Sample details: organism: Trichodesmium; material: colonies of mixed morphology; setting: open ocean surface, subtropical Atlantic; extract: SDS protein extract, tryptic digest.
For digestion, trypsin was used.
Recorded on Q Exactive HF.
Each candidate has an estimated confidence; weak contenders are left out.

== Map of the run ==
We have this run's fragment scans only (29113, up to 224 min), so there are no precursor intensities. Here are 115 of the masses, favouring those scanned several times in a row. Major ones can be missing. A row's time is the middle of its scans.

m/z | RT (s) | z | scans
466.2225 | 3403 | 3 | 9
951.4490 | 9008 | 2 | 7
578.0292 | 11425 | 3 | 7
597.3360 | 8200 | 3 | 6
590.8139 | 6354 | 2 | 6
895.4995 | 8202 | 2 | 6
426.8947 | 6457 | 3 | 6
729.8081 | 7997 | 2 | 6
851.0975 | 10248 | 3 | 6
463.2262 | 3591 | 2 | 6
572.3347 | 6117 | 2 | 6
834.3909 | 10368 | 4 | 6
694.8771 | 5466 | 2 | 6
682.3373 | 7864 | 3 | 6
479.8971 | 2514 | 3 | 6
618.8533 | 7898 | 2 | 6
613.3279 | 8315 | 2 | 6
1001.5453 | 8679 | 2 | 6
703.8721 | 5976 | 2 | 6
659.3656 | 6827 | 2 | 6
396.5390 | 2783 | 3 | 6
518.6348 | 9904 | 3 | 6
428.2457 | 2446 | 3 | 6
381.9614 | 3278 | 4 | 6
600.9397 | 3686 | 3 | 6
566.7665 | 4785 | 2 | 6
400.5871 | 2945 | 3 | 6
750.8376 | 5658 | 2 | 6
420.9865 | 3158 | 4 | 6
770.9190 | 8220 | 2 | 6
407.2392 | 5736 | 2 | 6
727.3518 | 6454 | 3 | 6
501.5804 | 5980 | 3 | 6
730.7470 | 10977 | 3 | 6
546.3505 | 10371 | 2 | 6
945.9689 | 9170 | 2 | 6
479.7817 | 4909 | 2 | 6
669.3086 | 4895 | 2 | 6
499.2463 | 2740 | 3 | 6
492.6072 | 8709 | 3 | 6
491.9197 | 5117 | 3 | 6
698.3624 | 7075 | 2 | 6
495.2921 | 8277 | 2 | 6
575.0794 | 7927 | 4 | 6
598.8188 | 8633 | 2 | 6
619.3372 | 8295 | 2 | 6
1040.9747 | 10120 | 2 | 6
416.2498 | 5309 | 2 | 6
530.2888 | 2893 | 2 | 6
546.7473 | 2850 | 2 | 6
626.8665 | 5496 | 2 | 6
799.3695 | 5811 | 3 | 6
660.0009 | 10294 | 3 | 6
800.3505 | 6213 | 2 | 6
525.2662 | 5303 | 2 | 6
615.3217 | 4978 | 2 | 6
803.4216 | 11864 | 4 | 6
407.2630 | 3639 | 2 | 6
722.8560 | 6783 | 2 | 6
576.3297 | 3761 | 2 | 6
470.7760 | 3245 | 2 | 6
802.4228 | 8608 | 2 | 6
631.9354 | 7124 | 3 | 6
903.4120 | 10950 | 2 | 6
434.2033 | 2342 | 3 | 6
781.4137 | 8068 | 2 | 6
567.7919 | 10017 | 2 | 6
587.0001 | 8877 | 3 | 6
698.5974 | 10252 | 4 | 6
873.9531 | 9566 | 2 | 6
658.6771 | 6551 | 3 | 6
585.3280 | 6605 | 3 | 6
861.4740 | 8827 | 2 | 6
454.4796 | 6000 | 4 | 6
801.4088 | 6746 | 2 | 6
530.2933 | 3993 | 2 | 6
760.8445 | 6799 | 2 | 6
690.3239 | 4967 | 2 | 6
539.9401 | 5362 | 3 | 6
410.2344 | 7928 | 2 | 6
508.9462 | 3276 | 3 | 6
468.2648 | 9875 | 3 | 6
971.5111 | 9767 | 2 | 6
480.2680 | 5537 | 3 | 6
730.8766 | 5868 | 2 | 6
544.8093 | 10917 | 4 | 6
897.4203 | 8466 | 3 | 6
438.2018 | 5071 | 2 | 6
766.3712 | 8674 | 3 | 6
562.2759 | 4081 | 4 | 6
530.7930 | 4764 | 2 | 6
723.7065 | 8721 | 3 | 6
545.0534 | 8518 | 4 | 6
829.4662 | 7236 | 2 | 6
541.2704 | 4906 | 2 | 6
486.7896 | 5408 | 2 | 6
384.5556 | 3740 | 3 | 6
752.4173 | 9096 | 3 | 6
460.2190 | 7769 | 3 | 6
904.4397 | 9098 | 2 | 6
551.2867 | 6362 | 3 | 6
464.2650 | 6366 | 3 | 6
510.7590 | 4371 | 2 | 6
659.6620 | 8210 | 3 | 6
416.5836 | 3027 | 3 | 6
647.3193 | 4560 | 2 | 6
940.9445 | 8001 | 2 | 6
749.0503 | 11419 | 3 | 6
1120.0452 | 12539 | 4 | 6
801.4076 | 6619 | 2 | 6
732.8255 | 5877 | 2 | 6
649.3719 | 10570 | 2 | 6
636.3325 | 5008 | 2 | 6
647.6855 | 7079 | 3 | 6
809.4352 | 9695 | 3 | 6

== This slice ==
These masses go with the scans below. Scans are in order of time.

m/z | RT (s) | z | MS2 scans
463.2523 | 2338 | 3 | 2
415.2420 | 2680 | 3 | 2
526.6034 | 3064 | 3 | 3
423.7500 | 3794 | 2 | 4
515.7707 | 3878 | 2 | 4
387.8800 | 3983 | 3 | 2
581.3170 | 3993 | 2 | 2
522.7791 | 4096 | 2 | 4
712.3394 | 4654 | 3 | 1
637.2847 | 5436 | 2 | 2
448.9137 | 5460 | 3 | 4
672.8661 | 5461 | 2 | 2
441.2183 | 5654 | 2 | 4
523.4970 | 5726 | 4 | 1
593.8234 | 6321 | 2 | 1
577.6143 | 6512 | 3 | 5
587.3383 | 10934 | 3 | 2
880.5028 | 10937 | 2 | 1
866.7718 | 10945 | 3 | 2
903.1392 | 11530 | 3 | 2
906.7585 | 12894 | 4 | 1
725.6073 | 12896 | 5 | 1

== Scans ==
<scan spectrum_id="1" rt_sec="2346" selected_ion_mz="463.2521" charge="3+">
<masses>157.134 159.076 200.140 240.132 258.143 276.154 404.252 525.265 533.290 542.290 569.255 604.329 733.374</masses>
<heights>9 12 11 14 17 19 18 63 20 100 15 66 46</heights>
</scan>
Peptide: KAVENLEAEKEK
Confidence in the match: 99%
Competing matches: none
What each peak is:
200.14  b2+
258.14  y2-H2O+
276.15  y2+
404.25  y3+
525.27  b5-NH3+
533.29  y4+
542.29  b5+
604.33  y5+
733.37  y6+

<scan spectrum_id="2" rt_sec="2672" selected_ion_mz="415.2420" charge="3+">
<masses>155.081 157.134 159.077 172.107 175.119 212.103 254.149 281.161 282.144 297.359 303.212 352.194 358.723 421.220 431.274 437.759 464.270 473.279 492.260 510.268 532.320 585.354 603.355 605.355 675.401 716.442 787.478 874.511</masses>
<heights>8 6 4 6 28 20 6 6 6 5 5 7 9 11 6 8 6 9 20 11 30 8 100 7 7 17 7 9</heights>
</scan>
Peptide: QAVASAIATQKR
Confidence in the match: 99%
Competing matches: none
What each peak is:
159.08  internal AS
172.11  a2+
175.12  y1+
281.16  b3-H2O+
282.14  b3-NH3+
303.21  y2+
352.19  b4-H2O+
358.72  y6++
431.27  y3+
437.76  y8++
464.27  y9-H2O++
473.28  y9++
510.27  b6-H2O+
532.32  y4+
585.35  y5-H2O+
603.36  y5+
716.44  y6+
787.48  y7+
874.51  y8+

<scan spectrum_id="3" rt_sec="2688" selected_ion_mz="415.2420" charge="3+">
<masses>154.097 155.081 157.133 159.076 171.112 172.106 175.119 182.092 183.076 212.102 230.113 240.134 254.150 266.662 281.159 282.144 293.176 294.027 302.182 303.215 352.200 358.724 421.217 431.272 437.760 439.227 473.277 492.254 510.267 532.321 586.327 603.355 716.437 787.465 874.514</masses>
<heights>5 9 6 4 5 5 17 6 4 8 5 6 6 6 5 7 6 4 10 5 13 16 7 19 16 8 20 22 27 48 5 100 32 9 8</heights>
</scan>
Same precursor as scan 2 and at about the same time. Recurring here: that scan's y4+, y5+, y6+, y6++, y7+, y8+, y8++ and y9++.
Peptide: QAVASAIATQKR
Confidence in the match: 99%
Competing matches: none
What each peak is:
159.08  internal AS
171.11  internal AV
172.11  a2+
175.12  y1+
182.09  b2-H2O+
183.08  b2-NH3+
212.10  internal TQ-H2O
230.11  internal TQ
266.66  y4++
281.16  b3-H2O+
282.14  b3-NH3+
293.18  y5-H2O++
302.18  y5++
303.22  y2+
352.20  b4-H2O+
358.72  y6++
431.27  y3+
437.76  y8++
439.23  b5-H2O+
473.28  y9++
510.27  b6-H2O+
532.32  y4+
586.33  y5-NH3+
603.36  y5+
716.44  y6+
787.47  y7+
874.51  y8+

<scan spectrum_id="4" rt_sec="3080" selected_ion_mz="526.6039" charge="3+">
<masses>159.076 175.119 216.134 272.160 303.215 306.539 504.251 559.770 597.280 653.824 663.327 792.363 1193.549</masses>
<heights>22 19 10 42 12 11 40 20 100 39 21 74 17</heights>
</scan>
Peptide: TGLIGESKEDNMKR
Confidence in the match: 99%
Competing matches: none
What each peak is:
159.08  b2+
175.12  y1+
216.13  internal SK
272.16  b3+
303.22  y2+
504.25  y8++
559.77  y9-H2O++
597.28  y10++
653.82  y11++
663.33  y5+
792.36  y6+
1193.55  y10+

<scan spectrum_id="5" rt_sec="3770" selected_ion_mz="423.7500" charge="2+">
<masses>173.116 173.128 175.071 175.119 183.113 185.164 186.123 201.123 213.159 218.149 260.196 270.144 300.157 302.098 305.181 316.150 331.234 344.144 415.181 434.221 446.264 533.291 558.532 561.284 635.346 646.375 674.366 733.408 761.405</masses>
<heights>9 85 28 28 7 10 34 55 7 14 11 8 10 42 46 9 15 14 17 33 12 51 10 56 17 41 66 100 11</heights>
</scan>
Peptide: no reliable match

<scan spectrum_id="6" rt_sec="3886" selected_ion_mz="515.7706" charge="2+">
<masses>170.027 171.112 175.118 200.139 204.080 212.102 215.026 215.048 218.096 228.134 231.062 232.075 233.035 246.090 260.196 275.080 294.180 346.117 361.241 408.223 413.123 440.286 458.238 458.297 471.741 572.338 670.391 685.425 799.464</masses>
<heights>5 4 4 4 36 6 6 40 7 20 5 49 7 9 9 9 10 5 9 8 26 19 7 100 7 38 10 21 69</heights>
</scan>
Peptide: AC(cam)NLNPTLK
Confidence in the match: 99%
Competing matches: none
What each peak is:
200.14  internal NL-CO
204.08  a2+
212.10  internal NP
228.13  internal NL
232.08  b2+
260.20  y2+
275.08  internal C(cam)N
346.12  b3+
361.24  y3+
440.29  y4-H2O+
458.30  y4+
471.74  y8-NH3++
572.34  y5+
685.43  y6+
799.46  y7+

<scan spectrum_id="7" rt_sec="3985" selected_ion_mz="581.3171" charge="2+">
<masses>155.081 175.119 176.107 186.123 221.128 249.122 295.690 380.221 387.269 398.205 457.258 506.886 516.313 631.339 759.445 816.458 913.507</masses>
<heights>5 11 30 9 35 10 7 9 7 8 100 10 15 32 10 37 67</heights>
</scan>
Peptide: FTPGKDEVIR
Confidence in the match: 99%
Competing matches: none
What each peak is:
155.08  internal PG
175.12  y1+
186.12  internal GK
221.13  a2+
249.12  b2+
380.22  y6++
387.27  y3+
398.21  internal PGKD
457.26  y8++
516.31  y4+
631.34  y5+
816.46  y7+
913.51  y8+

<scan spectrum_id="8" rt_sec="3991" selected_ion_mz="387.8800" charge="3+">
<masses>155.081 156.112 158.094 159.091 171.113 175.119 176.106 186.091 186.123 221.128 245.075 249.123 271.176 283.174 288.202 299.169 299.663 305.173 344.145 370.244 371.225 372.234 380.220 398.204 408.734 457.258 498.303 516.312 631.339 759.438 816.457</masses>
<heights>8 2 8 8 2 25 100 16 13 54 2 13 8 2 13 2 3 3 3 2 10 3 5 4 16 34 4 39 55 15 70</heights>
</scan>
The same neutral mass as scan 7, in a different charge state and at about the same time. Recurring here: scan 7's b2+, y1+, y4+, y5+, y6++, y7+ and y8++.
Peptide: FTPGKDEVIR
Confidence in the match: 99%
Competing matches: none
What each peak is:
155.08  internal PG
158.09  y1-NH3+
175.12  y1+
186.12  internal GK
221.13  a2+
245.08  internal DE
249.12  b2+
271.18  y2-NH3+
283.17  internal PGK
288.20  y2+
305.17  y8+++
344.15  internal DEV
370.24  y3-NH3+
380.22  y6++
398.20  internal PGKD
408.73  y7++
457.26  y8++
498.30  y4-H2O+
516.31  y4+
631.34  y5+
759.44  y6+
816.46  y7+

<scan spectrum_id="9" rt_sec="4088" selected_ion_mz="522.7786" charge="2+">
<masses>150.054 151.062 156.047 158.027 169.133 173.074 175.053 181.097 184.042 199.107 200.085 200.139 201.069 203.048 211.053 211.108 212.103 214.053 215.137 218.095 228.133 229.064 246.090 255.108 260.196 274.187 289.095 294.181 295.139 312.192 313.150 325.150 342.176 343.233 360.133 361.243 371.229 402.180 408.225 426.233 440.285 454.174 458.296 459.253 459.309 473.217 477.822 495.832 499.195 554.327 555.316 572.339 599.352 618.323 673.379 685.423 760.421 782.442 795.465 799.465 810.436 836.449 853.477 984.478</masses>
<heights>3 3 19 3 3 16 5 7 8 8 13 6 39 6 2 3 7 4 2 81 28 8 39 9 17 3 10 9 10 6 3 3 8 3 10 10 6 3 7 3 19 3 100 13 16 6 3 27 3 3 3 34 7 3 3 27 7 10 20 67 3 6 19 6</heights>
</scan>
Relative to scan 6, this peptide measures about 14.02 Da heavier. Recurring here: that scan's y2+, y3+, y4+, y5+, y6+ and y7+. Shifted by that mass: that scan's b2+ to 246.09, b3+ to 360.13.
Peptide: AC(pam)NLNPTLK
Confidence in the match: 75%
Competing matches: none
What each peak is:
181.10  internal PT-H2O
199.11  internal PT
200.14  internal NL-CO
212.10  internal NP
215.14  internal TL
218.10  a2+
228.13  internal NL
246.09  b2+
260.20  y2+
289.10  internal C(pam)N
294.18  internal PTL-H2O
295.14  internal NPT-H2O
312.19  internal PTL
313.15  internal NPT
342.18  internal NLN
343.23  y3-H2O+
360.13  b3+
361.24  y3+
402.18  internal C(pam)NL
426.23  internal LNPT
440.29  y4-H2O+
458.30  y4+
473.22  b4+
554.33  y5-H2O+
555.32  y5-NH3+
572.34  y5+
685.42  y6+
782.44  y7-NH3+
799.47  y7+

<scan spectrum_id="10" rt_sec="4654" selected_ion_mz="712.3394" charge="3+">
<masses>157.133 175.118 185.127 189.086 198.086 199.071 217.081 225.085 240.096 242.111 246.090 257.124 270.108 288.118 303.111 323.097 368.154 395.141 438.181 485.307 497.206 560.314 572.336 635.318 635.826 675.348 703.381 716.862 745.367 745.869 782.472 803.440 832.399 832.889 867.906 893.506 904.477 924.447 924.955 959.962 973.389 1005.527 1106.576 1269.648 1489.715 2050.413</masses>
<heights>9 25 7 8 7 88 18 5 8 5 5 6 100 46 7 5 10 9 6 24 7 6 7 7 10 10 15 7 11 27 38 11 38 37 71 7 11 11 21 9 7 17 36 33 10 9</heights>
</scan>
Peptide: ETAIAC(cam)GYYTTTKDQ(deam)QKR
Confidence in the match: 50%
Competing matches: ETAIAC(cam)GYYTTTKDQQ(deam)KR 45%
What each peak is, assuming the first:
175.12  y1+
560.31  y4+
635.32  y10++
675.35  y5+
716.86  y11++
745.37  y12++
803.44  y6+
904.48  y7+
1005.53  y8+
1106.58  y9+
1269.65  y10+
1489.72  y12+

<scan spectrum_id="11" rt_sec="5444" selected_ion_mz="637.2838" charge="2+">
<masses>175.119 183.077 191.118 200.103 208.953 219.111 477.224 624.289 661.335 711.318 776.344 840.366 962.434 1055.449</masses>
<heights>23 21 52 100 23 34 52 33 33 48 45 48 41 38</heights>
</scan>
Peptide: FASQESFGMNR
Confidence in the match: 99%
Competing matches: none
What each peak is:
175.12  y1+
191.12  a2+
219.11  b2+
477.22  y4+
624.29  y5+
711.32  y6+
840.37  y7+
1055.45  y9+

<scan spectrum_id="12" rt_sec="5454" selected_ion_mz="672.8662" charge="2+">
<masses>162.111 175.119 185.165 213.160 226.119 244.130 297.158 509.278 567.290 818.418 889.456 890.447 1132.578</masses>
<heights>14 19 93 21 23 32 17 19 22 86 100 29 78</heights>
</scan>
Peptide: none found

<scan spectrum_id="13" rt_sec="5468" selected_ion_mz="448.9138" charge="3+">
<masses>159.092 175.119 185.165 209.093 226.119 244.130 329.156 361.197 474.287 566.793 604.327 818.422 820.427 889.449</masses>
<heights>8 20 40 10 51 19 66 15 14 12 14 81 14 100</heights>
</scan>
Peptide: none found

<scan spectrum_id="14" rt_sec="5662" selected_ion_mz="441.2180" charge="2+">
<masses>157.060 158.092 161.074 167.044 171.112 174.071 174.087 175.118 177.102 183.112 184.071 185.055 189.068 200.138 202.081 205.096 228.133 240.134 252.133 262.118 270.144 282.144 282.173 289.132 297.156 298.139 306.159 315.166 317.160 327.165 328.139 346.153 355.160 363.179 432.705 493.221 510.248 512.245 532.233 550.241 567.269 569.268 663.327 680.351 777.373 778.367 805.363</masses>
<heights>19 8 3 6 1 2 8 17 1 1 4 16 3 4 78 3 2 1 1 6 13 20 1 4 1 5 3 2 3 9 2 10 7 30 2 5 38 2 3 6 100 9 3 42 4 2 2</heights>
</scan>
Peptide: SNLGFGMR
Confidence in the match: 50%
Competing matches: SNIGFGMR 50%
What each peak is, assuming the first:
158.09  y1-NH3+
161.07  internal GM-CO
171.11  internal LG
174.09  a2+
175.12  y1+
177.10  internal GF-CO
184.07  b2-H2O+
185.06  b2-NH3+
189.07  internal GM
200.14  internal NL-CO
202.08  b2+
205.10  internal GF
228.13  internal NL
262.12  internal GFG
289.13  y2-NH3+
297.16  b3-H2O+
298.14  b3-NH3+
306.16  y2+
315.17  b3+
346.15  y3-NH3+
355.16  b4-NH3+
363.18  y3+
432.71  precursor-NH3++
493.22  y4-NH3+
510.25  y4+
550.24  y5-NH3+
567.27  y5+
663.33  y6-NH3+
680.35  y6+
777.37  y7-NH3+

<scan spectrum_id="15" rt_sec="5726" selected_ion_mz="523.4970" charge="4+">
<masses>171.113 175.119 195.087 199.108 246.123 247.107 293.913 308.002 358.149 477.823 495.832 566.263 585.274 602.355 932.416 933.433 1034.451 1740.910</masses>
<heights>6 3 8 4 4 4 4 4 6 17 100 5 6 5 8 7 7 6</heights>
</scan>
Peptide: unknown

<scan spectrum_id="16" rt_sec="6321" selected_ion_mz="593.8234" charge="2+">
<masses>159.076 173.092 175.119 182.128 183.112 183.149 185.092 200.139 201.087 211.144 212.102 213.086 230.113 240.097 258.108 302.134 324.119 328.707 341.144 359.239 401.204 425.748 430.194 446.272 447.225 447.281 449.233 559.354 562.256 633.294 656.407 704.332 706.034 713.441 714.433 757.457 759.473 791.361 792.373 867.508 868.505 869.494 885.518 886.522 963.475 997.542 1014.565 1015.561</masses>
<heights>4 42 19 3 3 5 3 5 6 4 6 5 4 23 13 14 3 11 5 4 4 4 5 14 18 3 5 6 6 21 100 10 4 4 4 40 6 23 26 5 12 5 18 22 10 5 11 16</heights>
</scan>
Peptide: TAEQTPLSALR
Confidence in the match: 99%
Competing matches: none
What each peak is:
159.08  internal SA
173.09  b2+
175.12  y1+
183.15  internal PL-CO
201.09  internal AE
211.14  internal PL
212.10  internal QT-H2O
230.11  internal QT
240.10  internal EQ-H2O
258.11  internal EQ
302.13  b3+
328.71  y6++
359.24  y3+
430.19  b4+
446.27  y4+
559.35  y5+
656.41  y6+
757.46  y7+
867.51  y8-H2O+
885.52  y8+
1014.57  y9+

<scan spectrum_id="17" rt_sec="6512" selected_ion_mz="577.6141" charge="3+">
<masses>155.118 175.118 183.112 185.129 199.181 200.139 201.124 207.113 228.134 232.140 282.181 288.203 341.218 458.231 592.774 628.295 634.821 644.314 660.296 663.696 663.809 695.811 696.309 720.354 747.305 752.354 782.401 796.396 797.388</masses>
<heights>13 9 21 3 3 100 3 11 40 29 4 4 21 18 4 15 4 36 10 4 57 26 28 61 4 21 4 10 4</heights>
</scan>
Peptide: NLQAAGMERDWPEGR picked at isotope +1
Confidence in the match: 35%
Competing matches: none
What each peak is:
175.12  y1+
200.14  a2+
228.13  b2+
232.14  y2+
458.23  y4+
644.31  y5+

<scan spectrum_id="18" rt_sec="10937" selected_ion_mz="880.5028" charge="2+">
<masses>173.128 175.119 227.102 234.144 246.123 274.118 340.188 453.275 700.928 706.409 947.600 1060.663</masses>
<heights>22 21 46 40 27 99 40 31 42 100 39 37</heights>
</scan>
Peptide: SWSPELILKPYIVSK
Confidence in the match: 45%
Competing matches: SWSPELIIKPYIVSK 45%
What each peak is, assuming the first:
227.10  internal PE
234.14  y2+
246.12  a2+
274.12  b2+
340.19  internal PEL
706.41  y6+
1060.66  y9+

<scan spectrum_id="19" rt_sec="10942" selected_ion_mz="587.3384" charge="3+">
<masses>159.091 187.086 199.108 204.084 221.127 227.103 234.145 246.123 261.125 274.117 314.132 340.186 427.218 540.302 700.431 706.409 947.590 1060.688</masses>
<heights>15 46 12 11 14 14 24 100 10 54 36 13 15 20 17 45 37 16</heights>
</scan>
Peptide: SWSPELILKPYIVSK
Confidence in the match: 45%
Competing matches: SWSPELIIKPYIVSK 45%
What each peak is, assuming the first:
159.09  imm. W
199.11  internal PE-CO
227.10  internal PE
234.15  y2+
246.12  a2+
261.13  internal PY
274.12  b2+
314.13  internal SPE
340.19  internal PEL
427.22  internal SPEL
700.43  y12++
706.41  y6+
947.59  y8+
1060.69  y9+

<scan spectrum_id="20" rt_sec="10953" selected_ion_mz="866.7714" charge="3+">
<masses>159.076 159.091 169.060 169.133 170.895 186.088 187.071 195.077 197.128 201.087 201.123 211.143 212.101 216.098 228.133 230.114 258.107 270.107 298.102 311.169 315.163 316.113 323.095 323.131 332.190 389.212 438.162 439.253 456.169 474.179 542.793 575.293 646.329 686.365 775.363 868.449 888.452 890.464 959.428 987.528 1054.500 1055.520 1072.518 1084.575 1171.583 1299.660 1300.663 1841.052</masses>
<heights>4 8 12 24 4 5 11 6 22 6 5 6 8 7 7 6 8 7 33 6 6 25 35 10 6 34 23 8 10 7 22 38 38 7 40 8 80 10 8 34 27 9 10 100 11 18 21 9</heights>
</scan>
Peptide: EGEASLEDKIVQTNPVLEAWGNAK
Confidence in the match: 99%
Competing matches: none
What each peak is:
159.08  a2+
159.09  imm. W
169.06  b2-H2O+
169.13  internal PV-CO
186.09  internal NA
187.07  b2+
197.13  internal PV
201.09  internal EA
201.12  y2-NH3+
212.10  internal NP
216.10  internal TN
228.13  internal VQ
230.11  internal QT
258.11  internal GEA
298.10  b3-H2O+
311.17  internal NPV
315.16  y3-NH3+
316.11  b3+
332.19  y3+
389.21  y4+
439.25  internal PVLE
456.17  b5-H2O+
474.18  b5+
542.79  y10++
575.29  y5+
646.33  y6+
775.36  y7+
888.45  y8+
959.43  b9+
987.53  y9+
1054.50  b10-H2O+
1072.52  b10+
1084.58  y10+
1171.58  b11+
1299.66  b12+
1300.66  b12+ iso1

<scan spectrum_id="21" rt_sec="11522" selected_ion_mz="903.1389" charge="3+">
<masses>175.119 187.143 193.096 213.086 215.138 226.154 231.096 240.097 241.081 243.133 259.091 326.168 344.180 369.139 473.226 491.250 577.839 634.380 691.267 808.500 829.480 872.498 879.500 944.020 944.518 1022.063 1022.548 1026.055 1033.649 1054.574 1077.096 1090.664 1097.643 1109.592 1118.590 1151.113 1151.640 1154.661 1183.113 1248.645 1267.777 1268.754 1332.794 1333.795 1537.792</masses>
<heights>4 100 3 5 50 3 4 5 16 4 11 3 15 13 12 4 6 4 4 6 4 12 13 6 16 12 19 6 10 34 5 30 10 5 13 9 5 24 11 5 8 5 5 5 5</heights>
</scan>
Peptide: TLEEQGYQ(deam)TFLEIGPKPILLGM(ox)GR
Confidence in the match: 85%
Competing matches: none
What each peak is:
175.12  y1+
187.14  a2+
213.09  internal Q(deam)T-H2O
215.14  b2+
226.15  internal PK
231.10  internal Q(deam)T
241.08  internal EE-H2O
243.13  internal LE
259.09  internal EE
326.17  b3-H2O+
344.18  b3+
473.23  b4+
491.25  internal Q(deam)TFL
577.84  y11++
634.38  y12++
808.50  y8-CH4SO+
872.50  y8+
879.50  y16++
944.02  y17++
1033.65  y10-CH4SO+
1090.66  y11-CH4SO+
1097.64  y10+
1109.59  y20-NH3++
1154.66  y11+
1332.79  y13-CH4SO+
1333.80  y13-CH4SO+ iso1

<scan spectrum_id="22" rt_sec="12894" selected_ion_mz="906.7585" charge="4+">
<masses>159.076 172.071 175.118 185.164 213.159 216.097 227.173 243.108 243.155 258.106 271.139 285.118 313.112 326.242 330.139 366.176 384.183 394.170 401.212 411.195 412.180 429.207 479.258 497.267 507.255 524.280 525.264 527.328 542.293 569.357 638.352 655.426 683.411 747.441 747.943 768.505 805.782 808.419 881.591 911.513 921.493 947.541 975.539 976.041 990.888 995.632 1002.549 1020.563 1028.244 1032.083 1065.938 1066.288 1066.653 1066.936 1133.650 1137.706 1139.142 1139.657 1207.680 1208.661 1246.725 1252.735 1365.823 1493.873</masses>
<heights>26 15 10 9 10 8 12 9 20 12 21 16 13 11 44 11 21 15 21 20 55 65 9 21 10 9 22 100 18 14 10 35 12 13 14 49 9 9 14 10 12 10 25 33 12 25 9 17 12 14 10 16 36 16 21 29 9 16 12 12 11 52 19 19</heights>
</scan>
Peptide: SAGNVILVIDEVHTLIGAGAAEGAIDAANILKPALAR
Confidence in the match: 99%
Competing matches: none
What each peak is:
159.08  b2+
172.07  internal GN
175.12  y1+
185.16  internal VI-CO
213.16  internal VI
216.10  b3+
227.17  internal IL
243.11  internal AGN
258.11  internal AEG
271.14  internal GNV
313.11  b4-NH3+
326.24  internal VIL
330.14  b4+
366.18  internal EVH
401.21  a5+
411.20  b5-H2O+
412.18  b5-NH3+
429.21  b5+
524.28  b6-H2O+
525.26  b6-NH3+
527.33  y5+
542.29  b6+
569.36  y11++
638.35  b7-NH3+
655.43  y6+
683.41  y13++
747.44  y15++
747.94  y15++ iso1
768.51  y7+
881.59  y8+
911.51  y19++
975.54  y21++
976.04  y21++ iso1
995.63  y9+
1028.24  y31+++
1032.08  y22++
1065.94  y32+++
1137.71  y11+
1139.14  y24++
1207.68  y25++
1252.74  y12+
1365.82  y13+
1493.87  y15+

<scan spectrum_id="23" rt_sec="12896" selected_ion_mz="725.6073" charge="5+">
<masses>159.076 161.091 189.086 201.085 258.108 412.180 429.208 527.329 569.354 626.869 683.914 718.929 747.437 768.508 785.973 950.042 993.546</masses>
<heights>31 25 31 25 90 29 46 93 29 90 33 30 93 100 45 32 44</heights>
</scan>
The same neutral mass as scan 22, in a different charge state and at about the same time. Recurring here: scan 22's b2+, b5+, y5+, y7+, y11++ and y15++.
Peptide: SAGNVILVIDEVHTLIGAGAAEGAIDAANILKPALAR
Confidence in the match: 60%
Competing matches: none
What each peak is:
159.08  b2+
201.09  internal AE
258.11  internal AEG
412.18  b5-NH3+
429.21  b5+
527.33  y5+
569.35  y11++
626.87  y12++
718.93  y14++
747.44  y15++
768.51  y7+

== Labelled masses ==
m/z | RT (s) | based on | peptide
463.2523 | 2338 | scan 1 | KAVENLEAEKEK
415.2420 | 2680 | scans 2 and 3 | QAVASAIATQKR
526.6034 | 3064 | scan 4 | TGLIGESKEDNMKR
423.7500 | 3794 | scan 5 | unassigned
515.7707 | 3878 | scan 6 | AC(cam)NLNPTLK
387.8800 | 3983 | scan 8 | FTPGKDEVIR
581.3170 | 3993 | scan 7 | FTPGKDEVIR
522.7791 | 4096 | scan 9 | AC(pam)NLNPTLK (uncertain)
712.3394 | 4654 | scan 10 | ETAIAC(cam)GYYTTTKDQ(deam)QKR (site uncertain)
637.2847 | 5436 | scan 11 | FASQESFGMNR
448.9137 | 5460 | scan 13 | unassigned
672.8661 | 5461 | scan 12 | unassigned
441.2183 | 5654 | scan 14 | SNLGFGMR (I or L uncertain)
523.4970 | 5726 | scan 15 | unassigned
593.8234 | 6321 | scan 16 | TAEQTPLSALR
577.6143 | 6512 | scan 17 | NLQAAGMERDWPEGR picked at isotope +1 (only a guess)
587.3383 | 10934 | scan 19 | SWSPELILKPYIVSK (I or L uncertain)
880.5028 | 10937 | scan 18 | SWSPELILKPYIVSK (I or L uncertain)
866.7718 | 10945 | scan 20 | EGEASLEDKIVQTNPVLEAWGNAK
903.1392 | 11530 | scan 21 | TLEEQGYQ(deam)TFLEIGPKPILLGM(ox)GR
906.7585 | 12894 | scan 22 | SAGNVILVIDEVHTLIGAGAAEGAIDAANILKPALAR
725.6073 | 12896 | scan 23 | SAGNVILVIDEVHTLIGAGAAEGAIDAANILKPALAR (uncertain)